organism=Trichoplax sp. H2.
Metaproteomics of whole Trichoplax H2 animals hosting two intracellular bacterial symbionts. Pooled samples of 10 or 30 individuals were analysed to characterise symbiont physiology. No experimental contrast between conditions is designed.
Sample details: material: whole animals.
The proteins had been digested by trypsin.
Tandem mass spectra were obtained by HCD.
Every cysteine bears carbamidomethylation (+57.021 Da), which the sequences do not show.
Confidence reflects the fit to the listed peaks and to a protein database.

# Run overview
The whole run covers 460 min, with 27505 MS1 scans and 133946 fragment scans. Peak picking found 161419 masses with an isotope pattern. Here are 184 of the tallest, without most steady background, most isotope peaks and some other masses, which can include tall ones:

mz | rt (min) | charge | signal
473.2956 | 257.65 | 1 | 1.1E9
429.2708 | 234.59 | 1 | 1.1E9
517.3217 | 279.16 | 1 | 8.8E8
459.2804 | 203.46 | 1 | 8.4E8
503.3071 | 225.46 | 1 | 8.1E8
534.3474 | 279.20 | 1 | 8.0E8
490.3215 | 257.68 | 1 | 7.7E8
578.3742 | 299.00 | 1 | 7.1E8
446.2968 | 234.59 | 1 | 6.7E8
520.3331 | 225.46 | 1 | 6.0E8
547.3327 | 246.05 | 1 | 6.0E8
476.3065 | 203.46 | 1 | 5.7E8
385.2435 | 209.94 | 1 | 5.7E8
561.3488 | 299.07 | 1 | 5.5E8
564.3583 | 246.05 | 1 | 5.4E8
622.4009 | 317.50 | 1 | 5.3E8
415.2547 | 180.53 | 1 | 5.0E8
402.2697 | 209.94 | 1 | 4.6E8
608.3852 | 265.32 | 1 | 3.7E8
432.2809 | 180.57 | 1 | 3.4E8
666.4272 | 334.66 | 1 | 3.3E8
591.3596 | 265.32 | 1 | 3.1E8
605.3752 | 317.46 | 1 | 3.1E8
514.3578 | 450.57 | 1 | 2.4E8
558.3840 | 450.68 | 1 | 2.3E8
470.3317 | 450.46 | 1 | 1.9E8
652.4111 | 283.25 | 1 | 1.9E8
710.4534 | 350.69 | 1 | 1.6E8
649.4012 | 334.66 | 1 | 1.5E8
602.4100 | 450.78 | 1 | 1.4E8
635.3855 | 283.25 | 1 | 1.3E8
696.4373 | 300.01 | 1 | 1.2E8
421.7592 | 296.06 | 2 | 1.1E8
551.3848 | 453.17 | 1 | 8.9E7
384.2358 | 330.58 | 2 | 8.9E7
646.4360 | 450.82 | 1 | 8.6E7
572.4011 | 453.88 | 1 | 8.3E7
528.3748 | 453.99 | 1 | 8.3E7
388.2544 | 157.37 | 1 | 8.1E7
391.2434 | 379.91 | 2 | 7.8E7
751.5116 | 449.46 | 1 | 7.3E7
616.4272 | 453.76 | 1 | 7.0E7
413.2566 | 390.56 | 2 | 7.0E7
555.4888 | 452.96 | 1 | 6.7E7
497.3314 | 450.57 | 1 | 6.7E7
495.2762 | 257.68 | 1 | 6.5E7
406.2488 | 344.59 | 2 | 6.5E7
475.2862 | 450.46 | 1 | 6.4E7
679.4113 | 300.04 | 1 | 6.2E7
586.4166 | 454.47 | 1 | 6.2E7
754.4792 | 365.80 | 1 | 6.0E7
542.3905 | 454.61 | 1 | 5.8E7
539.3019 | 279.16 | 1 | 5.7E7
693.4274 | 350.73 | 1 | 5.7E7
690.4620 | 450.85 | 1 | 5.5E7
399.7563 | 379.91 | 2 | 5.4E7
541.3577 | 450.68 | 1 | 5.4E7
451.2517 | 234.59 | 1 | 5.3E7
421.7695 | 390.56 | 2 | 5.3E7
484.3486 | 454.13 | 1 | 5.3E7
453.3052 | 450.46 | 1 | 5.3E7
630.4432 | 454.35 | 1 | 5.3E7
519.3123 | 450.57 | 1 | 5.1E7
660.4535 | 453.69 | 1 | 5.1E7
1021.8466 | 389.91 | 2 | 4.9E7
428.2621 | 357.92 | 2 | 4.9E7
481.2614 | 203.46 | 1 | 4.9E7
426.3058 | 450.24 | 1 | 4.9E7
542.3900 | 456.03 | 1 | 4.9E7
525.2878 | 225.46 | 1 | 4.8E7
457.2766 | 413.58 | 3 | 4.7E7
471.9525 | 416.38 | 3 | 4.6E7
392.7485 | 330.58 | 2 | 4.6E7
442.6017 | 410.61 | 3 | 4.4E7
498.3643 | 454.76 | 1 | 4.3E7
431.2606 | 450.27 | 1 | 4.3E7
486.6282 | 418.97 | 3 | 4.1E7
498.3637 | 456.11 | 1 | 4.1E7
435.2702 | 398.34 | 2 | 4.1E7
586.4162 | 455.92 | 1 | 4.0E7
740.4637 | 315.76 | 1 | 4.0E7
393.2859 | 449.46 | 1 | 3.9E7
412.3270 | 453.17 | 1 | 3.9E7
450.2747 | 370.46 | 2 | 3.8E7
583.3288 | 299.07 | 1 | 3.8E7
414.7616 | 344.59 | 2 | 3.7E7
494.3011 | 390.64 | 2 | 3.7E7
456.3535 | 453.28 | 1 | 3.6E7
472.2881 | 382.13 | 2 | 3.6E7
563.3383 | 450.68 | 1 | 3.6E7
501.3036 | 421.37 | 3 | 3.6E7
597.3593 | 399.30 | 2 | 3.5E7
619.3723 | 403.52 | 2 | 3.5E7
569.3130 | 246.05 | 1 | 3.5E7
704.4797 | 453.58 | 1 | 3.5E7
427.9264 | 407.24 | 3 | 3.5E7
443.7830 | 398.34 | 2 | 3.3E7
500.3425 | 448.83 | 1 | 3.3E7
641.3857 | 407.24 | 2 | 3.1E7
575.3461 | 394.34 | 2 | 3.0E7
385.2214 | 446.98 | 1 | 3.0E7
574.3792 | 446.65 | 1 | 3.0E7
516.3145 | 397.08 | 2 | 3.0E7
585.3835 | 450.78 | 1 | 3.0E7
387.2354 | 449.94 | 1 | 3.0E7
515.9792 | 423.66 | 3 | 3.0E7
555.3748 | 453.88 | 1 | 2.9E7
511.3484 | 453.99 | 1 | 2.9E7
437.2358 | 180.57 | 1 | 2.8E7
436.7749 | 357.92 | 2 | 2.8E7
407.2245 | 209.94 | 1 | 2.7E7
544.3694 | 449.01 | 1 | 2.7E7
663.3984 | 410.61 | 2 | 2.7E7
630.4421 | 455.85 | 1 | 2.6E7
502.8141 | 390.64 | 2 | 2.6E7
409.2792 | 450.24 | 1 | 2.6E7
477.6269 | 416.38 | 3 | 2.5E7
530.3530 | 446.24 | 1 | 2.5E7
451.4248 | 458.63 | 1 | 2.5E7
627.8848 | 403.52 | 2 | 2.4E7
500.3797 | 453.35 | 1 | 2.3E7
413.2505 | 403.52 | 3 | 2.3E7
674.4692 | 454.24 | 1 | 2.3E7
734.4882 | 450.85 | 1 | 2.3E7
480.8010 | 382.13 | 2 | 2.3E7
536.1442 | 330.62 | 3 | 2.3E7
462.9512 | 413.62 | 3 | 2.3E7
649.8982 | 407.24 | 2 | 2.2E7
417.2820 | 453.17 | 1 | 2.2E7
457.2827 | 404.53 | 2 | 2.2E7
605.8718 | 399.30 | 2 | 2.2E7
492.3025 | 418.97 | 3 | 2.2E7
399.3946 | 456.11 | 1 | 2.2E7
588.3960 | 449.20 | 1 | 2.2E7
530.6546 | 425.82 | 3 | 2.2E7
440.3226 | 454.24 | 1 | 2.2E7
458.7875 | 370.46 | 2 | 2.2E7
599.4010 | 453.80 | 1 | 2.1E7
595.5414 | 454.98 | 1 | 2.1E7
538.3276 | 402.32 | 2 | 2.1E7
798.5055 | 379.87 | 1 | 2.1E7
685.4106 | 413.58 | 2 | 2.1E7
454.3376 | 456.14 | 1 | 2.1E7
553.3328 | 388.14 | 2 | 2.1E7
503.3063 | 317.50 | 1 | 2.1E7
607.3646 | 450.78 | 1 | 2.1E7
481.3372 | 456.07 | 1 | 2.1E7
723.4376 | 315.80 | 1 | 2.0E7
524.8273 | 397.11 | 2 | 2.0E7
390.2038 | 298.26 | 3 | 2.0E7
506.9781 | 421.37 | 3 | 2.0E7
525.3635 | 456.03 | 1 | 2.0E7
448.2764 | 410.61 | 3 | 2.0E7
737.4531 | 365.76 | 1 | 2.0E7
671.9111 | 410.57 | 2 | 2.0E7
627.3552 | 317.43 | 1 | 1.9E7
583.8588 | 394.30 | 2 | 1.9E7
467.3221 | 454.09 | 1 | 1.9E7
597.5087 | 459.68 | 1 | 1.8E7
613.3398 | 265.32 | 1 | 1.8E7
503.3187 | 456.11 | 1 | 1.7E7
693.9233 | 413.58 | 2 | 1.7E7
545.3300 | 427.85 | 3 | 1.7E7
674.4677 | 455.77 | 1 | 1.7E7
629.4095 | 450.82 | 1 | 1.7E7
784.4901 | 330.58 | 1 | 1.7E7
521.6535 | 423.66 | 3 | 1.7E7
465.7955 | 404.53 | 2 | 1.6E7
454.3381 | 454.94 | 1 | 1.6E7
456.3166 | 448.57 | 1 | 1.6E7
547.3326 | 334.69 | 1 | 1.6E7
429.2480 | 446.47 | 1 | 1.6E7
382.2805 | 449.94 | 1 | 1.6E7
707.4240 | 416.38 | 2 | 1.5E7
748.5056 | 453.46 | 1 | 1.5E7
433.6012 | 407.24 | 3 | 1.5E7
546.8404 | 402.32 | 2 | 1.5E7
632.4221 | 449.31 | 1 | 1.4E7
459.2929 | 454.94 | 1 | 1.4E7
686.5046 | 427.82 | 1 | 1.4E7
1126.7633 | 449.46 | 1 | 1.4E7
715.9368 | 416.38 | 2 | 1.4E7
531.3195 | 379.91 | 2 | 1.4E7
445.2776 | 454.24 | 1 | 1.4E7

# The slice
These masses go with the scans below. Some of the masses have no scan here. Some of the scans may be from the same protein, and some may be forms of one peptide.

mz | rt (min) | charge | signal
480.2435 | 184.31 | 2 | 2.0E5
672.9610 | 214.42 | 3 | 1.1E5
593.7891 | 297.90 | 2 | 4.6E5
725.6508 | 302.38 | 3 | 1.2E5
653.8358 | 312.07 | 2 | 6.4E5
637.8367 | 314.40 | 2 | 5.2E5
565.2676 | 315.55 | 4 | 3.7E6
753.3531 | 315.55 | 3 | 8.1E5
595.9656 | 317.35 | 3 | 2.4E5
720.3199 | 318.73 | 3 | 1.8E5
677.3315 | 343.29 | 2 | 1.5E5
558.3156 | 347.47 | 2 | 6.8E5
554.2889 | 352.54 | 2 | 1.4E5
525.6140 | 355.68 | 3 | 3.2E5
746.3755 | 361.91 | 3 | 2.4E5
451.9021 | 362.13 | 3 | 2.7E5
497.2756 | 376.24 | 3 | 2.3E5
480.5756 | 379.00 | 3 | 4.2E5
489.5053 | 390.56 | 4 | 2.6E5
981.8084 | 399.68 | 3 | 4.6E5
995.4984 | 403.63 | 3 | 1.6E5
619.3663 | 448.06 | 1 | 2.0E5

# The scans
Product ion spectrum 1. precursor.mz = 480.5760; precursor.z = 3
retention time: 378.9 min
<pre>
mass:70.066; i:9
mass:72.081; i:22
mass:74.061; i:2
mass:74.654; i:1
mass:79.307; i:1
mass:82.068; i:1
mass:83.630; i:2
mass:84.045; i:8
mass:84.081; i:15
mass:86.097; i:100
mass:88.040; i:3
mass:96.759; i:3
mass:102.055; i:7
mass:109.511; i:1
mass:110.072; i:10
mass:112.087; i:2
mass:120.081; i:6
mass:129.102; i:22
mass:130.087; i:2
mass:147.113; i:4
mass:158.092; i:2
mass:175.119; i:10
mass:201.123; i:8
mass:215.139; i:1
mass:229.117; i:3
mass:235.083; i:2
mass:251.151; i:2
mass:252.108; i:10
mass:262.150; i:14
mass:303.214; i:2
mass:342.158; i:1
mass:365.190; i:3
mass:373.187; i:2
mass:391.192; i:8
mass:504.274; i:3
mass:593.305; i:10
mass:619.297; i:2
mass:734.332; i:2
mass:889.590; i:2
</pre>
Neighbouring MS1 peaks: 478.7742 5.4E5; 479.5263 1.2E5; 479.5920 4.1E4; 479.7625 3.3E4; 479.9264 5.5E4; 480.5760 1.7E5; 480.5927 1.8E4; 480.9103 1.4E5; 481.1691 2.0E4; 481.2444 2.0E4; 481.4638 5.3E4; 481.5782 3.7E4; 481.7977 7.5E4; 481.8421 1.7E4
Likeliest peptide: NHIDILDDLESR
Estimated confidence: firm
Matched peaks: 84.045 = E-18 immonium, 86.097 = L/I immonium, 88.040 = D immonium, 102.055 = E immonium, 110.072 = H immonium, 112.087 = R-17 immonium, 158.092 = y1-17, 175.119 = y1, 201.123 = int(ID-28), 229.117 = int(ID), 235.083 = b2-17, 251.151 = int(HI), 252.108 = b2, 262.150 = y2, 365.190 = b3, 373.187 = y3-18, 391.192 = y3, 504.274 = y4, 593.305 = b5, 619.297 = y5, 734.332 = y6

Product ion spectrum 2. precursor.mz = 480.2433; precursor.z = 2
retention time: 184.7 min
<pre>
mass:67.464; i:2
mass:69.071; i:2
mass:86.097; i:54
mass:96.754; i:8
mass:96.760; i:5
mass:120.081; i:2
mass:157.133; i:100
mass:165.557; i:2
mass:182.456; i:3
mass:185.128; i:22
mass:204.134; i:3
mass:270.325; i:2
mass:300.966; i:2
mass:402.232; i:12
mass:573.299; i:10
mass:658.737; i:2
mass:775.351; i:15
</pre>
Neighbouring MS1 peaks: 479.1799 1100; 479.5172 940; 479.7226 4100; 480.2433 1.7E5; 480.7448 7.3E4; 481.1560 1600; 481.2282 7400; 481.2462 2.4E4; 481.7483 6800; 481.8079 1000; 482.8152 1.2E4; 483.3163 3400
Likeliest peptide: AISDGNPTGK
Estimated confidence: good
Matched peaks: 86.097 = L/I immonium, 157.133 = a2, 185.128 = b2, 204.134 = y2, 402.232 = y4, 573.299 = y6, 775.351 = y8

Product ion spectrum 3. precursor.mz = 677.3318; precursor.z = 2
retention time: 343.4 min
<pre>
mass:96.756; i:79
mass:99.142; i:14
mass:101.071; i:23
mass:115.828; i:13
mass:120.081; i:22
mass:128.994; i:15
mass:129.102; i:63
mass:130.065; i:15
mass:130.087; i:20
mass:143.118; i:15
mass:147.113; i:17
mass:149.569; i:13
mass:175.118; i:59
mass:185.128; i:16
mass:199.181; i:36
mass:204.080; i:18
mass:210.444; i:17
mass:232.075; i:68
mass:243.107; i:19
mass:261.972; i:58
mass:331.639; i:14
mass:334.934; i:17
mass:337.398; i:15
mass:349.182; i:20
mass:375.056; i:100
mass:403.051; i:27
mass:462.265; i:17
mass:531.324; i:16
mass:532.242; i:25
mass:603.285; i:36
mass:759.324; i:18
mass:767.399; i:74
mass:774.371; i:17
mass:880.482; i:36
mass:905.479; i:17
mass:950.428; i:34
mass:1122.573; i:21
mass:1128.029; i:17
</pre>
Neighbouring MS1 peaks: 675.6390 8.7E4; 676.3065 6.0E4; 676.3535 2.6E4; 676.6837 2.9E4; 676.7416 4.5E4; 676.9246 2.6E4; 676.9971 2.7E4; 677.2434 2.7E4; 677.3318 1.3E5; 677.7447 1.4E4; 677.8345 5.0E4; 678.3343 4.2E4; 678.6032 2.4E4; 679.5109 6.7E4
Likeliest peptide: ACNQLGTFLSSR
Estimated confidence: firm
Matched peaks: 101.071 = Q immonium, 120.081 = F immonium, 175.118 = y1, 204.080 = a2, 232.075 = b2, 349.182 = y3, 462.265 = y4, 767.399 = y7, 880.482 = y8, 1122.573 = y10

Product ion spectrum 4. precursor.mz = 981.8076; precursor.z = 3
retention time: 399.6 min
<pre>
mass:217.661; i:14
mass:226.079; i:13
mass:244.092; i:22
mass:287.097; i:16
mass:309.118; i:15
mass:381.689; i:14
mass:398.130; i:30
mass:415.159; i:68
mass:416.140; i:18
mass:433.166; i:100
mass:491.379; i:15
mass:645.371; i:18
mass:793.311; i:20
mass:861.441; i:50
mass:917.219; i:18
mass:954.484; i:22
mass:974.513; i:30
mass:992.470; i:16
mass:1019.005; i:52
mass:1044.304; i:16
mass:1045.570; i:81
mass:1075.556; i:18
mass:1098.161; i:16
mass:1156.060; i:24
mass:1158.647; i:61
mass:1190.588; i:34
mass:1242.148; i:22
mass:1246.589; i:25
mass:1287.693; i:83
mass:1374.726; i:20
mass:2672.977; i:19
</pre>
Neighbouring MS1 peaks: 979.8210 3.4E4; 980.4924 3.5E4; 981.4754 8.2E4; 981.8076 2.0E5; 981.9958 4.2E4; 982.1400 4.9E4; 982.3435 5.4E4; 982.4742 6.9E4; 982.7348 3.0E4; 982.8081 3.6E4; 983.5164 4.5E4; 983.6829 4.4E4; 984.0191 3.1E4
Likeliest peptide: FREIVSELALESKEFEELCSIQDGN via the M+1 peak
Estimated confidence: good
Matched peaks: 244.092 = int(QD), 287.097 = y3-18, 415.159 = y4-18, 416.140 = y4-17, 433.166 = y4, 645.371 = b5, 793.311 = y7, 861.441 = b7, 954.484 = b16(2+), 974.513 = b8, 1019.005 = b17(2+), 1045.570 = b9, 1075.556 = b18(2+), 1158.647 = b10, 1190.588 = b20-17(2+), 1246.589 = y22-18(2+), 1287.693 = b11, 1374.726 = b12

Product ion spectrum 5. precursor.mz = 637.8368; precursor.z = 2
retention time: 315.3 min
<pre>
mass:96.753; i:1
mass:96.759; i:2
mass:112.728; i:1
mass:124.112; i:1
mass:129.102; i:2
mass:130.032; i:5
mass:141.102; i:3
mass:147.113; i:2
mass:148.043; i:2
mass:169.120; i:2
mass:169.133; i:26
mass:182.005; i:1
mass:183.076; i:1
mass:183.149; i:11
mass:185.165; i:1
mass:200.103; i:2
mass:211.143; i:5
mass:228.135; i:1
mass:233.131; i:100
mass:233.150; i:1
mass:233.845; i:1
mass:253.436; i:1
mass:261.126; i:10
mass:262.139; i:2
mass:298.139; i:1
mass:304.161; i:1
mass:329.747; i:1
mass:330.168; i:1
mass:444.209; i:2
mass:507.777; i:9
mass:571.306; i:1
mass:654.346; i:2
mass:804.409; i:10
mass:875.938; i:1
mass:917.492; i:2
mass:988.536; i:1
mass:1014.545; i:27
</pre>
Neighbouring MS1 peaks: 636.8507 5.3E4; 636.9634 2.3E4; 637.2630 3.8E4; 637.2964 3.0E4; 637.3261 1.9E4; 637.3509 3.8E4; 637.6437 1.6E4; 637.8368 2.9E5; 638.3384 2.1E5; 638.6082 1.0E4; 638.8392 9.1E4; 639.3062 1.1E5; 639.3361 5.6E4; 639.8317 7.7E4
Likeliest peptide: M[Oxidation]IPISENLVDK
Estimated confidence: firm
Matched peaks: 129.102 = y1-18, 147.113 = y1, 183.149 = int(IP-28), 211.143 = int(IP), 228.135 = int(NL), 233.131 = a2, 261.126 = b2, 262.139 = y2, 330.168 = int(ISE), 444.209 = int(ISEN), 507.777 = y9(2+), 571.306 = y5-17, 654.346 = int(PISENL), 804.409 = y7, 917.492 = y8, 1014.545 = y9

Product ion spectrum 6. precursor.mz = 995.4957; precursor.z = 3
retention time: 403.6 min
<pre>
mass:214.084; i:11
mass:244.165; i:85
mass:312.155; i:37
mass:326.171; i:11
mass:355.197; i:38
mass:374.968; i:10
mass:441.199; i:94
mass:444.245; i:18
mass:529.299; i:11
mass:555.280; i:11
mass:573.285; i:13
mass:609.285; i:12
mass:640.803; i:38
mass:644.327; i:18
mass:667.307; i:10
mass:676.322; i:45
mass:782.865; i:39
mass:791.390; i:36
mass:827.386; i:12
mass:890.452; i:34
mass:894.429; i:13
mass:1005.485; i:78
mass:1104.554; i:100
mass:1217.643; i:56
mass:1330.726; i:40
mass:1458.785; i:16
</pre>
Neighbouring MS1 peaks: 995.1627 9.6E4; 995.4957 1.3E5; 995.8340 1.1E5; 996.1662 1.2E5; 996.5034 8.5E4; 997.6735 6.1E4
Likeliest peptide: DPVEPAPTSTIDGASSGALLVDVFAEAEPK via the M+1 peak
Estimated confidence: firm
Matched peaks: 244.165 = y2, 312.155 = b3, 326.171 = int(PVE), 355.197 = y3-18, 441.199 = b4, 444.245 = y4, 555.280 = y5-18, 573.285 = y5, 609.285 = b6, 644.327 = y6, 791.390 = y7, 890.452 = y8, 894.429 = b9, 1005.485 = y9, 1104.554 = y10, 1217.643 = y11, 1330.726 = y12, 1458.785 = y14

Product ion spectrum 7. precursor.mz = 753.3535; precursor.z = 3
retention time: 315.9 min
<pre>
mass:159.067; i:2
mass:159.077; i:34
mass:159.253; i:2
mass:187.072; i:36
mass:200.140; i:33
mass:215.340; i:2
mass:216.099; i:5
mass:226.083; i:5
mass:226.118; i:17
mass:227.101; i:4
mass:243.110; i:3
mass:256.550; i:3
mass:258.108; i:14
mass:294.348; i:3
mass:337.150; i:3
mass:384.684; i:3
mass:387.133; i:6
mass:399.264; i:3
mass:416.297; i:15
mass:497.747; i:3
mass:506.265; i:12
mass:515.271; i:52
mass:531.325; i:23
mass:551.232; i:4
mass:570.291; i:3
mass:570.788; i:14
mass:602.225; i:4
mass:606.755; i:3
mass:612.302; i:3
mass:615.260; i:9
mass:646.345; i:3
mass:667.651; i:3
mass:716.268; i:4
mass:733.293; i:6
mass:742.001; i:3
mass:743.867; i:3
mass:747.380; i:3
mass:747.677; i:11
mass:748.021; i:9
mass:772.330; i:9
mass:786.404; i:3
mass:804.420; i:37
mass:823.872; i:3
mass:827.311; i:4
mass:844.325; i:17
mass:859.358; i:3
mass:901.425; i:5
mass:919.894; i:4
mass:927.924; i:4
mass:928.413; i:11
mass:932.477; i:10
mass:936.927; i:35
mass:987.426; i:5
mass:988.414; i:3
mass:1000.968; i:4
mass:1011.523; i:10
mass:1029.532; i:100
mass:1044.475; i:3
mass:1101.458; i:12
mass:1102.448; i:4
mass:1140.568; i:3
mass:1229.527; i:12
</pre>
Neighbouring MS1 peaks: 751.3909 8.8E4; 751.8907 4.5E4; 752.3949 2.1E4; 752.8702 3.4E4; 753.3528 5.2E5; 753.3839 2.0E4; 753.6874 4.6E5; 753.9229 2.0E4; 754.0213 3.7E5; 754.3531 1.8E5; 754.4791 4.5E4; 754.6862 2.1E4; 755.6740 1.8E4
Likeliest peptide: DAAKPECSQNQPQGTDDRLK
Estimated confidence: firm
Matched peaks: 159.077 = a2, 187.072 = b2, 200.140 = y3-17(2+), 216.099 = int(SQ), 226.118 = int(QP), 227.101 = int(PE), 243.110 = int(QN), 258.108 = b3, 387.133 = int(PEC), 399.264 = y3-17, 416.297 = y3, 506.265 = y9-18(2+), 515.271 = y9(2+), 531.325 = y4, 551.232 = b10(2+), 570.291 = y10-18(2+), 570.788 = y10-17(2+), 602.225 = int(PECSQ), 606.755 = b11-17(2+), 612.302 = b6, 615.260 = b11(2+), 646.345 = y5, 667.651 = y17(3+), 716.268 = int(PECSQN), 743.867 = y13(2+), 747.677 = precursor-17(3+), 772.330 = b7, 786.404 = y7-18, 804.420 = y7, 823.872 = y14(2+), 859.358 = b8, 927.924 = y16-18(2+), 928.413 = y16-17(2+), 932.477 = y8, 936.927 = y16(2+), 987.426 = b9, 1000.968 = y17(2+), 1011.523 = y9-18, 1029.532 = y9, 1101.458 = b10, 1140.568 = y10-17, 1229.527 = b11

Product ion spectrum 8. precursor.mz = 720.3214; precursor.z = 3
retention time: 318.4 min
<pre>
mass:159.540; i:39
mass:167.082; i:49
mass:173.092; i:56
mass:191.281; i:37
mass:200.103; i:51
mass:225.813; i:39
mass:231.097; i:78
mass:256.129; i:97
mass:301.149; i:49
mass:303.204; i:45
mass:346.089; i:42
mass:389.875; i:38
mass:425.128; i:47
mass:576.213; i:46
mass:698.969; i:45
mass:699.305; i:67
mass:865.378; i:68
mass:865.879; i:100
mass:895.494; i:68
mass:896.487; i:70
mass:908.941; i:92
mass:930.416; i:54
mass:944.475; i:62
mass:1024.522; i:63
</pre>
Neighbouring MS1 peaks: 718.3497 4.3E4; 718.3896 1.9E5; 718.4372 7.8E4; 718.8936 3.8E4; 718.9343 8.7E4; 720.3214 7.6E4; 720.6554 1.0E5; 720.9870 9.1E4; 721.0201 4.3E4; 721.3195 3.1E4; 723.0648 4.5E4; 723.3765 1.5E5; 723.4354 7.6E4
Likeliest peptide: GAATEMDDDQTEFETSKGVK
Estimated confidence: good
Matched peaks: 200.103 = b3, 301.149 = b4, 303.204 = y3, 346.089 = int(DDD), 865.378 = y15(2+), 865.879 = y15(2+) isotope, 895.494 = y8, 1024.522 = y9

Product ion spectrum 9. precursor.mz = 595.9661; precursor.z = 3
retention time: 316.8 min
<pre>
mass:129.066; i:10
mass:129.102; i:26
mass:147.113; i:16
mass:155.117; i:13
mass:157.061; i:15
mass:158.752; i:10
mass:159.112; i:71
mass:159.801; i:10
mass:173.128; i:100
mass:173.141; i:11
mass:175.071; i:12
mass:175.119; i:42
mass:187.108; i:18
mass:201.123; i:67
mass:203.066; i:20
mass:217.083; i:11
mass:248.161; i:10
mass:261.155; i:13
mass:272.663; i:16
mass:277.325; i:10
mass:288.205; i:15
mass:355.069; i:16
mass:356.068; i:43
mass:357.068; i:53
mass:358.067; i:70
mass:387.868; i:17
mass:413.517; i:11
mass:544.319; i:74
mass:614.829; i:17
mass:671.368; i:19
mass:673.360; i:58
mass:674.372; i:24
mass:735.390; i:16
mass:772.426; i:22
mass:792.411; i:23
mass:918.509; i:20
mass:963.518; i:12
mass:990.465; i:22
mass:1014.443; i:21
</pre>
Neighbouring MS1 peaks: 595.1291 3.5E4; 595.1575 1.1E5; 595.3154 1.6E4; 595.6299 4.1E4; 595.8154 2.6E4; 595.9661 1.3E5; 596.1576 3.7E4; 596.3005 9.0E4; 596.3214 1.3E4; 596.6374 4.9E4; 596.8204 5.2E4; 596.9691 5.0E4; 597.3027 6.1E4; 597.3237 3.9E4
Likeliest peptide: SDNQIRNADVELQQR
Estimated confidence: firm
Matched peaks: 175.071 = a2, 175.119 = y1, 203.066 = b2, 272.663 = y4(2+), 544.319 = y4, 614.829 = y10(2+), 671.368 = y11(2+), 673.360 = y5, 735.390 = y12(2+), 772.426 = y6, 792.411 = y13(2+), 1014.443 = b9

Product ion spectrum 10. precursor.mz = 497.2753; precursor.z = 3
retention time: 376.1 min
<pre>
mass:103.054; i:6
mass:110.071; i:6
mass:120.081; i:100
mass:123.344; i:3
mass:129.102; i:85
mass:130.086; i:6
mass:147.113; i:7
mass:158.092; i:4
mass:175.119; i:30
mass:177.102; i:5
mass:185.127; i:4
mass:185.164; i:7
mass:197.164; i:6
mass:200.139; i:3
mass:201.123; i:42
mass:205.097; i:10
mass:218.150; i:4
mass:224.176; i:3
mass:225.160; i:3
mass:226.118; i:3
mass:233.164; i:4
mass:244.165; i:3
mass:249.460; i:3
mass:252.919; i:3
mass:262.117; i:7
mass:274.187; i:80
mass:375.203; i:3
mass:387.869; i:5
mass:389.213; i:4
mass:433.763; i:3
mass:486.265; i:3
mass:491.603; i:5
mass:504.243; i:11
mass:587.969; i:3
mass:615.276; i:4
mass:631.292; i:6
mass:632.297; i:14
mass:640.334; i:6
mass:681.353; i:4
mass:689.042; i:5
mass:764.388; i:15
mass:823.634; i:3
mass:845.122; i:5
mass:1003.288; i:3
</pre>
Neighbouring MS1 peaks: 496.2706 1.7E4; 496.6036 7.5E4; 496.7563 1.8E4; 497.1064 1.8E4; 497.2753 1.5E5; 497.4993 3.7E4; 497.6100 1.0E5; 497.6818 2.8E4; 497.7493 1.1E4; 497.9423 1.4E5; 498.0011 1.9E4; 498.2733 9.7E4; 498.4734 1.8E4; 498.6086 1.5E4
Likeliest peptide: KLFNLNKQDDVR
Estimated confidence: firm
Matched peaks: 120.081 = F immonium, 158.092 = y1-17, 175.119 = y1, 224.176 = b2-18, 225.160 = b2-17, 262.117 = int(FN), 274.187 = y2, 375.203 = int(LFN), 389.213 = y3, 486.265 = b4-17, 491.603 = precursor-17(3+), 504.243 = y4, 615.276 = y5-17, 632.297 = y5, 681.353 = y11(2+)

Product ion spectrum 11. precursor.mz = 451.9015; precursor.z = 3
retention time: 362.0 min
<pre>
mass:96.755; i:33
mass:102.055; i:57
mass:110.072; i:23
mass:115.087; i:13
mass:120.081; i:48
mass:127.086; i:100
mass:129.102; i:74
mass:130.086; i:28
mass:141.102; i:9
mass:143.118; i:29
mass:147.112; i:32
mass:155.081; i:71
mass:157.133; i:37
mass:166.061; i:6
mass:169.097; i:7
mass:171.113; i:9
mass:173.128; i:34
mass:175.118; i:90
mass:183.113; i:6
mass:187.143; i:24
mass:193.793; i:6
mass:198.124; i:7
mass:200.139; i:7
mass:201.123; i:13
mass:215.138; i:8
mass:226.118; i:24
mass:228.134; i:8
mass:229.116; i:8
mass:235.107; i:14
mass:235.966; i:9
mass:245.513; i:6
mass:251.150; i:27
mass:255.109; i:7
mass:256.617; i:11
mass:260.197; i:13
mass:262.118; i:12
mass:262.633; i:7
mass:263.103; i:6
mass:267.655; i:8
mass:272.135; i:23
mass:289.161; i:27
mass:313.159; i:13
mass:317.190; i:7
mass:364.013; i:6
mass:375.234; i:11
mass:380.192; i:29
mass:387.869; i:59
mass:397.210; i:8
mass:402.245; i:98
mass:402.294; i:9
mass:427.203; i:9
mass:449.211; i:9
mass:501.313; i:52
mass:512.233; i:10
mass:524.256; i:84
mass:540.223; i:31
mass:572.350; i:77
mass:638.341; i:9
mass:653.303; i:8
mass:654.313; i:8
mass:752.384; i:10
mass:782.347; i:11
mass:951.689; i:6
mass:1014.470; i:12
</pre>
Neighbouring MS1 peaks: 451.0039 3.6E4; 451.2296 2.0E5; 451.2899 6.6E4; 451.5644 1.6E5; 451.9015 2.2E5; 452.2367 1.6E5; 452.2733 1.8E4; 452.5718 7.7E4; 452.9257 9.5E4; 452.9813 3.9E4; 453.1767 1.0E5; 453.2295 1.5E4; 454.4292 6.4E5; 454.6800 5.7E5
Likeliest peptide: LHECIEAVLNR
Estimated confidence: firm
Matched peaks: 102.055 = E immonium, 110.072 = H immonium, 175.118 = y1, 251.150 = b2, 272.135 = y2-17, 289.161 = y2, 380.192 = b3, 402.245 = y3, 501.313 = y4, 540.223 = b4, 572.350 = y5, 653.303 = b5, 782.347 = b6

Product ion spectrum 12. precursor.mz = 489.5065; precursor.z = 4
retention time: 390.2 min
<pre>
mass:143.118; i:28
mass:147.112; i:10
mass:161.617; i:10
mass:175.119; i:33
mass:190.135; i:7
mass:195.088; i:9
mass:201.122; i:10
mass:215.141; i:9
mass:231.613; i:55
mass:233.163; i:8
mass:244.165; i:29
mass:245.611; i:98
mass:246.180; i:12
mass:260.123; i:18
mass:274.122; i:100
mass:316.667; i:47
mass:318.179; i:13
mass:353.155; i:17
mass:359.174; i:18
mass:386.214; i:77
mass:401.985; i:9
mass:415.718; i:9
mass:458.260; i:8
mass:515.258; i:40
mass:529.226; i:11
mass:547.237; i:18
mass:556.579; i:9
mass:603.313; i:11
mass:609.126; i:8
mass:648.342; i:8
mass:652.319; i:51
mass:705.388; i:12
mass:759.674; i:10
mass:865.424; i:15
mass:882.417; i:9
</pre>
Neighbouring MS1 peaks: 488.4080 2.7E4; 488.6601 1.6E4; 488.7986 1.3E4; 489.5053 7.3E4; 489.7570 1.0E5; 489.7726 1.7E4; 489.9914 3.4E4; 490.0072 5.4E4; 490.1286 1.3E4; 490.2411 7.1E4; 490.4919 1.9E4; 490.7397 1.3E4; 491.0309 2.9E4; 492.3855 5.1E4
Likeliest peptide: HGTGHGIGIFLNVHEGPGR
Estimated confidence: firm
Matched peaks: 175.119 = y1, 195.088 = b2, 245.611 = b5(2+), 274.122 = b6(2+), 318.179 = int(GIF), 353.155 = b4, 359.174 = b8(2+), 386.214 = y4, 415.718 = b9(2+), 515.258 = y5, 529.226 = b6-18, 547.237 = b6, 648.342 = y12(2+), 652.319 = y6, 865.424 = y8

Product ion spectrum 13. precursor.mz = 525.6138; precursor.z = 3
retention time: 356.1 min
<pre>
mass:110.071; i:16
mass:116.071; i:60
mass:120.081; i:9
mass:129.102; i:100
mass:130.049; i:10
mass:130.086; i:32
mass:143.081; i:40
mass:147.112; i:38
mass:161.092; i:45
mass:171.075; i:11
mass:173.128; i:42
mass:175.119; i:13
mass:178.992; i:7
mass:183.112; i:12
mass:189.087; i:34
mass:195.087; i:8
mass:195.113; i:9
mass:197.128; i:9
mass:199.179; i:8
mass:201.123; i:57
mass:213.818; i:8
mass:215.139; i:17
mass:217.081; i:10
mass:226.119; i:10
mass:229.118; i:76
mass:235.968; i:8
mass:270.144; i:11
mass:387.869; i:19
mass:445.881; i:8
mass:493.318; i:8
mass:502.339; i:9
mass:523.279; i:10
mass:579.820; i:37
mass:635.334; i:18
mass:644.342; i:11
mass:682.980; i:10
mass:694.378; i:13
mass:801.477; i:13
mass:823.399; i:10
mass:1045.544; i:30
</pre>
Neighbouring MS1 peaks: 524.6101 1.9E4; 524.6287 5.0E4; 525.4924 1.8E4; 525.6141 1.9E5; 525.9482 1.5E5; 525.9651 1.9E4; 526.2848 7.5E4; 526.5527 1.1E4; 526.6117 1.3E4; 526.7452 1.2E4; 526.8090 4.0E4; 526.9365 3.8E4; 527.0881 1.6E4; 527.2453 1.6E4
Likeliest peptide: STVEIDEDALNKLK
Estimated confidence: firm
Matched peaks: 129.102 = y1-18, 130.086 = y1-17, 147.112 = y1, 161.092 = a2, 171.075 = b2-18, 189.087 = b2, 270.144 = b3-18, 523.279 = y9(2+), 579.820 = y10(2+), 635.334 = y11-18(2+), 644.342 = y11(2+), 801.477 = y7, 1045.544 = y9

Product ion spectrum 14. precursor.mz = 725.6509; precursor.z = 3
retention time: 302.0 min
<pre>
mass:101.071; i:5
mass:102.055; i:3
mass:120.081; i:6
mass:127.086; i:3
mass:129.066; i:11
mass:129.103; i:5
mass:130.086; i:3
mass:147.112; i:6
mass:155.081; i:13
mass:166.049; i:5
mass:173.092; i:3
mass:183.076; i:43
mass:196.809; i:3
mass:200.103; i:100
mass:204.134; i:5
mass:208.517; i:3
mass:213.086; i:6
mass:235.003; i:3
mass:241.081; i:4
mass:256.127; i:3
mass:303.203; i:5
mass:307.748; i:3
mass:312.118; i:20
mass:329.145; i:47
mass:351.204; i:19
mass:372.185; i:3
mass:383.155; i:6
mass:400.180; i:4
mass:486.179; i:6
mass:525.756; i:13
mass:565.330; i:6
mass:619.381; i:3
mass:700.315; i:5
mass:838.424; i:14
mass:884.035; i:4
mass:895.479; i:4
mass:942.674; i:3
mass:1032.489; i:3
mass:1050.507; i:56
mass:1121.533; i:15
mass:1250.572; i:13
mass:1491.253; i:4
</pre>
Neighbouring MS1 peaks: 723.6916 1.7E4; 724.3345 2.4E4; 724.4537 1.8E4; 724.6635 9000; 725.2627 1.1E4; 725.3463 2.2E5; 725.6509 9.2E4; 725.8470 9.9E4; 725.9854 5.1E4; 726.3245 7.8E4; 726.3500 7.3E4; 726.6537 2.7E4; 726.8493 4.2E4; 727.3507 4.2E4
Against scan 8, the neutral mass is about 15.99 Da heavier. Recurring here: scan 8's b3, y3 and y8.
Likeliest peptide: GAATEM[Oxidation]DDDQTEFETSKGVK
Estimated confidence: good
Matched peaks: 101.071 = a2, 102.055 = E immonium, 120.081 = F immonium, 129.066 = b2, 129.103 = y1-18, 130.086 = y1-17, 147.112 = y1, 200.103 = b3, 303.203 = y3, 619.381 = y6, 895.479 = y8
Likely also present: AQEAPDTGDTIFGK, charge 2, m/z 725.35; its peaks: 204.134 = y2, 329.145 = b3, 351.204 = y3, 400.180 = b4, 565.330 = y5, 1050.507 = y10

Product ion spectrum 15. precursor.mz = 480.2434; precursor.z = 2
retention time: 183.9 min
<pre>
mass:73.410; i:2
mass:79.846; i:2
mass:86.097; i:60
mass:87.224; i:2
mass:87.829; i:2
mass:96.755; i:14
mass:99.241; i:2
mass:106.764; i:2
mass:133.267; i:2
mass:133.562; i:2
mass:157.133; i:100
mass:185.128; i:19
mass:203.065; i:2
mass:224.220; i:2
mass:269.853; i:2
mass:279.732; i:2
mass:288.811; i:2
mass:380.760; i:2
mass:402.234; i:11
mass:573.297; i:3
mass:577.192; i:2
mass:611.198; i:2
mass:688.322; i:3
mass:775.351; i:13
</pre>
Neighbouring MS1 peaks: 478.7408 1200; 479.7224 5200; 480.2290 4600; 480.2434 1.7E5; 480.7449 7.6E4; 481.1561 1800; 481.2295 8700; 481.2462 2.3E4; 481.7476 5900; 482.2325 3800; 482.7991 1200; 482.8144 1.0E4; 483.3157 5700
Same precursor as scan 2. Shared peaks include scan 2's b2, y4, y6 and y8.
Likeliest peptide: AISDGNPTGK
Estimated confidence: good
Matched peaks: 86.097 = L/I immonium, 157.133 = a2, 185.128 = b2, 203.065 = int(SD), 402.234 = y4, 573.297 = y6, 688.322 = y7, 775.351 = y8

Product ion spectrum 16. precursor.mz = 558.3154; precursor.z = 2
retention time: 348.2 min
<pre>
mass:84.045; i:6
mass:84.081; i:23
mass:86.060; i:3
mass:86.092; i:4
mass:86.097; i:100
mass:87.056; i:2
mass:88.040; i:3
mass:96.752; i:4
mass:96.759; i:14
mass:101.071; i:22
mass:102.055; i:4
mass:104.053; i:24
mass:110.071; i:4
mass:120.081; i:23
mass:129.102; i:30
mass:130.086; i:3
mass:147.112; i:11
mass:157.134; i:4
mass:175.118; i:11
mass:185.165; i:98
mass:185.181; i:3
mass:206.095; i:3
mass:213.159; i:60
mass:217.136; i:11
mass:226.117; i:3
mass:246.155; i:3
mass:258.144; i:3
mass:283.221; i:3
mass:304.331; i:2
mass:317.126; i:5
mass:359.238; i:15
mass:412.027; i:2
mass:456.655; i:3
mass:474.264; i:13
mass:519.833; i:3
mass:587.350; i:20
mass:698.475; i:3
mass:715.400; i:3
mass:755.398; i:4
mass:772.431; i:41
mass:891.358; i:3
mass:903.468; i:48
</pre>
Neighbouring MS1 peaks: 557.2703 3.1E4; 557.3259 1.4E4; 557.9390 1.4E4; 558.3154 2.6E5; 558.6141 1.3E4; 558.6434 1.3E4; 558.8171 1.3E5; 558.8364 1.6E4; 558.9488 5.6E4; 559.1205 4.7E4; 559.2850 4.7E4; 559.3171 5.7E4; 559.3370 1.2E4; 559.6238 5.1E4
Likeliest peptide: VLMGQIDLAR
Estimated confidence: firm
Matched peaks: 84.045 = Q-17 immonium, 86.097 = L/I immonium, 88.040 = D immonium, 101.071 = Q immonium, 104.053 = M immonium, 175.118 = y1, 185.165 = a2, 213.159 = b2, 246.155 = y2, 317.126 = int(MGQ), 359.238 = y3, 474.264 = y4, 587.350 = y5, 715.400 = y6, 755.398 = y7-17, 772.431 = y7, 903.468 = y8

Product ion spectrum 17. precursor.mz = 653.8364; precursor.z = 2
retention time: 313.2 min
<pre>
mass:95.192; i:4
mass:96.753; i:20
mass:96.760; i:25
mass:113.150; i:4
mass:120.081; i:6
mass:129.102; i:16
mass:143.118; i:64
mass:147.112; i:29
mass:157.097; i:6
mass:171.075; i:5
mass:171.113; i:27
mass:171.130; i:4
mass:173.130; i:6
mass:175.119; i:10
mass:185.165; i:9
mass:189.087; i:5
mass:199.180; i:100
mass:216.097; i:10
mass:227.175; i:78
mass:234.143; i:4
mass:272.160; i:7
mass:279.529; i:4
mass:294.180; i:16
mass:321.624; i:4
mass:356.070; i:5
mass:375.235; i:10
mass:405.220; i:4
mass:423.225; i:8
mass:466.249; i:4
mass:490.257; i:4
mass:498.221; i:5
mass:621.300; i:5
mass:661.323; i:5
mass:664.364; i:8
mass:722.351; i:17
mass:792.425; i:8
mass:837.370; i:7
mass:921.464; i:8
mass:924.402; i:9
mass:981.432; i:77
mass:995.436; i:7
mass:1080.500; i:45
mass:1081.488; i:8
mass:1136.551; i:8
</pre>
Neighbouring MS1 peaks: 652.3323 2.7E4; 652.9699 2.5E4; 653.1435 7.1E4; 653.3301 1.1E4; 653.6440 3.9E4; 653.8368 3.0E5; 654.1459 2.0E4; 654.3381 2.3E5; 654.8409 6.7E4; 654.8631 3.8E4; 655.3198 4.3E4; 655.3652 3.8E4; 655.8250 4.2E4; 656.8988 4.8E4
Likeliest peptide: ILVGSDTMDTVR
Estimated confidence: firm
Matched peaks: 129.102 = int(VG-28), 157.097 = int(VG), 175.119 = y1, 199.180 = a2, 227.175 = b2, 375.235 = y3, 490.257 = y4, 621.300 = y5, 722.351 = y6, 837.370 = y7, 924.402 = y8, 981.432 = y9, 1080.500 = y10

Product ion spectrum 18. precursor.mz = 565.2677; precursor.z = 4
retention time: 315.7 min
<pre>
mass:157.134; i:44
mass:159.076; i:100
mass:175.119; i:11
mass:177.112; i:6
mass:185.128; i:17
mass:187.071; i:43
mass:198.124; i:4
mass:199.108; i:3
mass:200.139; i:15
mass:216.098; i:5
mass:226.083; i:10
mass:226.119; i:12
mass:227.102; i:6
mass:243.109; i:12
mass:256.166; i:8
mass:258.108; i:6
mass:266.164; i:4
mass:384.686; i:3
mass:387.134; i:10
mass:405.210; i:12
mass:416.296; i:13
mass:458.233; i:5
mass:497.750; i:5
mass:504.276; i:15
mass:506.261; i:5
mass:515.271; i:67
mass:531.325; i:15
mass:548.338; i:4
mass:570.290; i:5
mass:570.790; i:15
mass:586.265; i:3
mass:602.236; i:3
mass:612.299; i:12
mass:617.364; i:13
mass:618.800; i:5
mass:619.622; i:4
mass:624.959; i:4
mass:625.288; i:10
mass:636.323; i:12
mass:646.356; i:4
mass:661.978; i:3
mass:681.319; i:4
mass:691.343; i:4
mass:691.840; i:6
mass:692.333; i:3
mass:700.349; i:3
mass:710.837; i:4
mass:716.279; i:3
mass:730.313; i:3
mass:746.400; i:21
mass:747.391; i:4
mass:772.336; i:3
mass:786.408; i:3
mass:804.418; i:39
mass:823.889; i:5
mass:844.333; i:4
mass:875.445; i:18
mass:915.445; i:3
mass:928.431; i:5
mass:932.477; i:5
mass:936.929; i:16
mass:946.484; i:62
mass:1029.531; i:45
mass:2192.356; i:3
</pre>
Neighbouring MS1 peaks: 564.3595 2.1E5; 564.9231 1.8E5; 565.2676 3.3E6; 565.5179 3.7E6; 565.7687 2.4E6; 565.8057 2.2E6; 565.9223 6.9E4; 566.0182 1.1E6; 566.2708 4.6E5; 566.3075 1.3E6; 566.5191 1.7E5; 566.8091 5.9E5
Same neutral mass as scan 7, in a different charge state and at about the same time. Shared peaks include scan 7's y4, y5, y7, y8, y9, y9(2+), y14(2+) and y16(2+).
Likeliest peptide: DAAKPECSQNQPQGTDDRLK
Estimated confidence: firm
Matched peaks: 159.076 = a2, 187.071 = b2, 198.124 = int(QP-28), 199.108 = int(PE-28), 200.139 = y3-17(2+), 216.098 = int(SQ), 226.119 = int(QP), 227.102 = int(PE), 243.109 = int(QN), 258.108 = b3, 266.164 = y4(2+), 387.134 = int(PEC), 416.296 = y3, 458.233 = y8-17(2+), 506.261 = y9-18(2+), 515.271 = y9(2+), 531.325 = y4, 570.290 = y10-18(2+), 570.790 = y10-17(2+), 612.299 = b6, 624.959 = y16(3+), 625.288 = y16(3+) isotope, 636.323 = y11(2+), 646.356 = y5, 691.343 = y18(3+), 691.840 = y12-17(2+), 700.349 = y12(2+), 747.391 = y6, 772.336 = b7, 786.408 = y7-18, 804.418 = y7, 823.889 = y14(2+), 915.445 = y8-17, 928.431 = y16-17(2+), 932.477 = y8, 936.929 = y16(2+), 1029.531 = y9

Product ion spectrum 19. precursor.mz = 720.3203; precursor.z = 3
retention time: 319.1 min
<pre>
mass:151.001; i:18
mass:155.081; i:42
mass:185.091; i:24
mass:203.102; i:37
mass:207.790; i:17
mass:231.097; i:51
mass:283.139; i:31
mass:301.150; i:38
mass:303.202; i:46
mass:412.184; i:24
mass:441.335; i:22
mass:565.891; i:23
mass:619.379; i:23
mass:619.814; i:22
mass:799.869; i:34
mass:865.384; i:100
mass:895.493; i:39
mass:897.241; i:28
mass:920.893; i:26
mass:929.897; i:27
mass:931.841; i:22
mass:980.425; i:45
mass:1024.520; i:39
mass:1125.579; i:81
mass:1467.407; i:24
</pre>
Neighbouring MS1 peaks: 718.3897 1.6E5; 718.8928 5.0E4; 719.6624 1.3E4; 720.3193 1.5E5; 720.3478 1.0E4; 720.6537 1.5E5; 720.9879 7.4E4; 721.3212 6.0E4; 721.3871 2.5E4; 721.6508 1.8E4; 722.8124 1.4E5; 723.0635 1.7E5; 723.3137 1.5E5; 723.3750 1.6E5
The same precursor as scan 8. Recurring here: that scan's b4, y3, y8, y9 and y15(2+).
Likeliest peptide: GAATEMDDDQTEFETSKGVK
Estimated confidence: good
Matched peaks: 203.102 = int(TE-28), 231.097 = int(TE), 283.139 = b4-18, 301.150 = b4, 303.202 = y3, 412.184 = b5-18, 619.379 = y6, 799.869 = y14(2+), 865.384 = y15(2+), 895.493 = y8, 920.893 = y16-18(2+), 929.897 = y16(2+), 980.425 = y17(2+), 1024.520 = y9, 1125.579 = y10

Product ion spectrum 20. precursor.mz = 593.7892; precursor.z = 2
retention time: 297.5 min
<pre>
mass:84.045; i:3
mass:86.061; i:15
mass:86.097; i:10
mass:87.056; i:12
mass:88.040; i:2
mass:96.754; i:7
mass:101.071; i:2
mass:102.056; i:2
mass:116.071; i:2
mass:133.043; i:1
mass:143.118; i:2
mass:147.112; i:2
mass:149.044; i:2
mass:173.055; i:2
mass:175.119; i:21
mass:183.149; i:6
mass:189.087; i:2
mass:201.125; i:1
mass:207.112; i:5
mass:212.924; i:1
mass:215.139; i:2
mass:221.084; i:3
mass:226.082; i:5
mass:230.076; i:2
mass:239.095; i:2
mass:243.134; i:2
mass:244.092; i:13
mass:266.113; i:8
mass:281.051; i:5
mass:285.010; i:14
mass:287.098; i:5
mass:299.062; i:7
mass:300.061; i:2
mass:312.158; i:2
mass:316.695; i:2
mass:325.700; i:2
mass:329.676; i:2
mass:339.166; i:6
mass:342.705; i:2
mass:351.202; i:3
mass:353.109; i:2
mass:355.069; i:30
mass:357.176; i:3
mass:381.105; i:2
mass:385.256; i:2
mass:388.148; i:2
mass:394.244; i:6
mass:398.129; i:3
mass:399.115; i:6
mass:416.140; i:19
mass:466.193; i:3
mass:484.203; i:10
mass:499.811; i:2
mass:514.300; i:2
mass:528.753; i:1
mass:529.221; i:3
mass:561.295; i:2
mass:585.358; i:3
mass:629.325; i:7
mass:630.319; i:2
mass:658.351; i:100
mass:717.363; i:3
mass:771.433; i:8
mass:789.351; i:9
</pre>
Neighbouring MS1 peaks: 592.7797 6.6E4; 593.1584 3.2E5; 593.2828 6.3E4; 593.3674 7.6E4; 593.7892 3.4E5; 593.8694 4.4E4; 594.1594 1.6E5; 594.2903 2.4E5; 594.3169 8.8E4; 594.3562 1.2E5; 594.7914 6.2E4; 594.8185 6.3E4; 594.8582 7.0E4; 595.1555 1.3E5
Likeliest peptide: GDNEIPGLTDR
Estimated confidence: firm
Matched peaks: 84.045 = E-18 immonium, 86.097 = L/I immonium, 87.056 = N immonium, 88.040 = D immonium, 102.056 = E immonium, 173.055 = b2, 175.119 = y1, 215.139 = int(LT), 226.082 = int(NE-18), 230.076 = int(DN), 243.134 = int(EI), 244.092 = int(NE), 287.098 = b3, 329.676 = y6(2+), 339.166 = int(NEI-18), 357.176 = int(NEI), 398.129 = b4-18, 399.115 = b4-17, 416.140 = b4, 529.221 = b5, 561.295 = y5, 658.351 = y6, 771.433 = y7

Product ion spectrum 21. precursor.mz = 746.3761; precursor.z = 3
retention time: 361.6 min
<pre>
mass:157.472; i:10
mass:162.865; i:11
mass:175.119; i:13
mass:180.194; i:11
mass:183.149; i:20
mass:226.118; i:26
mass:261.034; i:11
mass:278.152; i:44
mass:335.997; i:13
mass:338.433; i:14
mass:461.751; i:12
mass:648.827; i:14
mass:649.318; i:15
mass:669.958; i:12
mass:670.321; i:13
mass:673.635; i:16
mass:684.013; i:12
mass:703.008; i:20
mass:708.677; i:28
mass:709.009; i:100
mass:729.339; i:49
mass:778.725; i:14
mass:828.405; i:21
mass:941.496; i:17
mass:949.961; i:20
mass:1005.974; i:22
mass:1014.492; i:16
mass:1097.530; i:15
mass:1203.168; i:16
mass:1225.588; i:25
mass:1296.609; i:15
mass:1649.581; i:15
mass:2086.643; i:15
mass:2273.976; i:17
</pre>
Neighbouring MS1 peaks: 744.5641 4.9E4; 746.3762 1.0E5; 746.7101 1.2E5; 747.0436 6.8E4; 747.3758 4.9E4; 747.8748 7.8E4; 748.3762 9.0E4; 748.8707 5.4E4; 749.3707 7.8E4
Likeliest peptide: LPQSSSEVIAQDNSDKFLMK
Estimated confidence: good
Matched peaks: 183.149 = a2, 278.152 = y2, 648.827 = y11(2+), 708.677 = y19(3+), 729.339 = b7, 828.405 = b8, 941.496 = b9, 949.961 = y17(2+), 1097.530 = y9, 1225.588 = y10, 1296.609 = y11

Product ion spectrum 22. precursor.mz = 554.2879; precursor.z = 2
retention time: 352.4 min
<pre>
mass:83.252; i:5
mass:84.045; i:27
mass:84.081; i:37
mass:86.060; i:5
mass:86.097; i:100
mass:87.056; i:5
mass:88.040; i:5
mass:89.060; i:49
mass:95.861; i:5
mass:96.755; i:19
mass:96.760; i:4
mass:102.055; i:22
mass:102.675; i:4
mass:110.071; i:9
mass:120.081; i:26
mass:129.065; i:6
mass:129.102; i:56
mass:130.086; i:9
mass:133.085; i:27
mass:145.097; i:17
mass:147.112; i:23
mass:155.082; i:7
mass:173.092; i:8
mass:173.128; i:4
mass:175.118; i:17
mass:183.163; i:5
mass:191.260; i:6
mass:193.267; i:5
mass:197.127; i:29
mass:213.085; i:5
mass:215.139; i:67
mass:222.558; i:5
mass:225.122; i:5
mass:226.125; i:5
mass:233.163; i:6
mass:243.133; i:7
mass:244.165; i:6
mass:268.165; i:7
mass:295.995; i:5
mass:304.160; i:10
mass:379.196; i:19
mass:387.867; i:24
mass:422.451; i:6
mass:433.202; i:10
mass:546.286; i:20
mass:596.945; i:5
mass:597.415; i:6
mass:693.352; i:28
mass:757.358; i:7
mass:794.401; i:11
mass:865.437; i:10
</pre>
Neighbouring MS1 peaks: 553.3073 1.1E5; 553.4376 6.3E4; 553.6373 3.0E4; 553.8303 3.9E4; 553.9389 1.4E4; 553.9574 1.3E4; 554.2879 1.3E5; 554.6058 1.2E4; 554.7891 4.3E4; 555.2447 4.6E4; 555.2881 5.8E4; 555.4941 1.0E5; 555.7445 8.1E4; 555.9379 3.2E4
Likeliest peptide: ELATFLEER
Estimated confidence: firm
Matched peaks: 84.045 = E-18 immonium, 86.097 = L/I immonium, 102.055 = a1, 120.081 = F immonium, 145.097 = int(AT-28), 155.082 = int(AT-18), 173.092 = int(AT), 175.118 = y1, 215.139 = a2, 225.122 = b2-18, 243.133 = b2, 304.160 = y2, 433.202 = y3, 546.286 = y4, 693.352 = y5, 794.401 = y6, 865.437 = y7

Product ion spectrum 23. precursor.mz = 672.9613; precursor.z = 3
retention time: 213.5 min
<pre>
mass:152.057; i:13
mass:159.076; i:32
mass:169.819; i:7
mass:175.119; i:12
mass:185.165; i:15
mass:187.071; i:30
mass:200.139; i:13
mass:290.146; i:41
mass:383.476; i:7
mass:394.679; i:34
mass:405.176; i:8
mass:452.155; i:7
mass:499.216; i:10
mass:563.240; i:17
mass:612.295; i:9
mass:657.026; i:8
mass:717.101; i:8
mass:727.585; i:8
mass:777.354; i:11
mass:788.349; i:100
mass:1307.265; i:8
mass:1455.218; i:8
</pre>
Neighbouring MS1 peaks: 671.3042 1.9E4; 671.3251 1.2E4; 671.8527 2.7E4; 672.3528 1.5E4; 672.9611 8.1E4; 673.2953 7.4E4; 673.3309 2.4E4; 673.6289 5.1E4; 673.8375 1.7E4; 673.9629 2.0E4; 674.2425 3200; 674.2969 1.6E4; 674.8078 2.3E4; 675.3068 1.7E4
Compared with scan 7, this peptide measures about 241.18 Da lighter. The peaks in common include that scan's b2 and b6. Moved by the same mass: that scan's y3 to 175.119 (y1 here), y4 to 290.146 (y2 here), y5 to 405.176 (y3 here), y7 to 563.240 (y5 here), y9 to 788.349 (y7 here).
Likeliest peptide: DAAKPECSQNQPQGTDDR
Estimated confidence: good
Matched peaks: 159.076 = a2, 175.119 = y1, 187.071 = b2, 200.139 = int(AK), 290.146 = y2, 394.679 = y7(2+), 405.176 = y3, 499.216 = int(PQGTD), 563.240 = y5, 612.295 = b6, 788.349 = y7

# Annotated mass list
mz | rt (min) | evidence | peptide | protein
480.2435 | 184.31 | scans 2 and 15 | AISDGNPTGK | Xaa-Pro aminopeptidase 1 (B3SBN7)
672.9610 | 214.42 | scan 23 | DAAKPECSQNQPQGTDDR | Xaa-Pro aminopeptidase 1 (B3SBN7)
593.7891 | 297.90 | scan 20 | GDNEIPGLTDR | 40S ribosomal protein S6 (B3RSK1)
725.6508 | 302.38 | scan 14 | GAATEM[Oxidation]DDDQTEFETSKGVK | RNA helicase (B3SAG4)
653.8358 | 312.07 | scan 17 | ILVGSDTMDTVR | AP-2 complex subunit alpha (B3RL03)
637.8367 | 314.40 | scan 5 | M[Oxidation]IPISENLVDK | Xaa-Pro aminopeptidase 1 (B3SBN7)
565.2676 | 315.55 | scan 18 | DAAKPECSQNQPQGTDDRLK | Xaa-Pro aminopeptidase 1 (B3SBN7)
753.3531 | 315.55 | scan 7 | DAAKPECSQNQPQGTDDRLK | Xaa-Pro aminopeptidase 1 (B3SBN7)
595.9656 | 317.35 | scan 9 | SDNQIRNADVELQQR | AP-2 complex subunit alpha (B3RL03)
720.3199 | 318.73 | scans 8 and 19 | GAATEMDDDQTEFETSKGVK | RNA helicase (B3SAG4)
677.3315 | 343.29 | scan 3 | ACNQLGTFLSSR | AP-2 complex subunit alpha (B3RL03)
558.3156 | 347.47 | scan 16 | VLMGQIDLAR | Xaa-Pro aminopeptidase 1 (B3SBN7)
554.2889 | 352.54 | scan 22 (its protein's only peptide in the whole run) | ELATFLEER | Aminotransferase class I/classII large domain-containing protein (B3RP83) (rests on one peptide)
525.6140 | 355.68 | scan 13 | STVEIDEDALNKLK | Vesicle-fusing ATPase (B3RRZ0)
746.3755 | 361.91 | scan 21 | LPQSSSEVIAQDNSDKFLMK | AP-2 complex subunit alpha (B3RL03)
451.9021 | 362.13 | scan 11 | LHECIEAVLNR | AP-2 complex subunit alpha (B3RL03)
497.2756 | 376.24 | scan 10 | KLFNLNKQDDVR | 40S ribosomal protein S6 (B3RSK1)
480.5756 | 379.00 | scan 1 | NHIDILDDLESR | Acid phosphatase (B3RI07)
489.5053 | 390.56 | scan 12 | HGTGHGIGIFLNVHEGPGR | Xaa-Pro aminopeptidase 1 (B3SBN7)
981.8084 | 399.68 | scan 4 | FREIVSELALESKEFEELCSIQDGN via the M+1 peak | Acid phosphatase (B3RI07)
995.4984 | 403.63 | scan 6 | DPVEPAPTSTIDGASSGALLVDVFAEAEPK via the M+1 peak | AP-2 complex subunit alpha (B3RL03)
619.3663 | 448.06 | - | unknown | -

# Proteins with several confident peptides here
- Scans 1 and 4: 2 peptides of Acid phosphatase (TRIADDRAFT_52339, B3RI07, Trichoplax adhaerens). These scans cover residues 133-144 and 293-317 of its 317 residues.
- Scans 2, 5, 7, 12, 15, 16, 18 and 23: 6 peptides of Xaa-Pro aminopeptidase 1 (TRIADDRAFT_64367, B3SBN7, Trichoplax adhaerens). These scans cover residues 23-42, 171-181, 304-313, 476-485 and 514-532 of its 690 residues.
- Scans 3, 6, 9, 11, 17 and 21: 6 peptides of AP-2 complex subunit alpha (TRIADDRAFT_19420, B3RL03, Trichoplax adhaerens). These scans cover residues 153-164, 279-289, 329-340, 564-578 and 660-709 of its 932 residues.
- Scans 10 and 20: 2 peptides of 40S ribosomal protein S6 (TRIADDRAFT_63768, B3RSK1, Trichoplax adhaerens). These scans cover residues 155-165 and 181-192 of its 280 residues.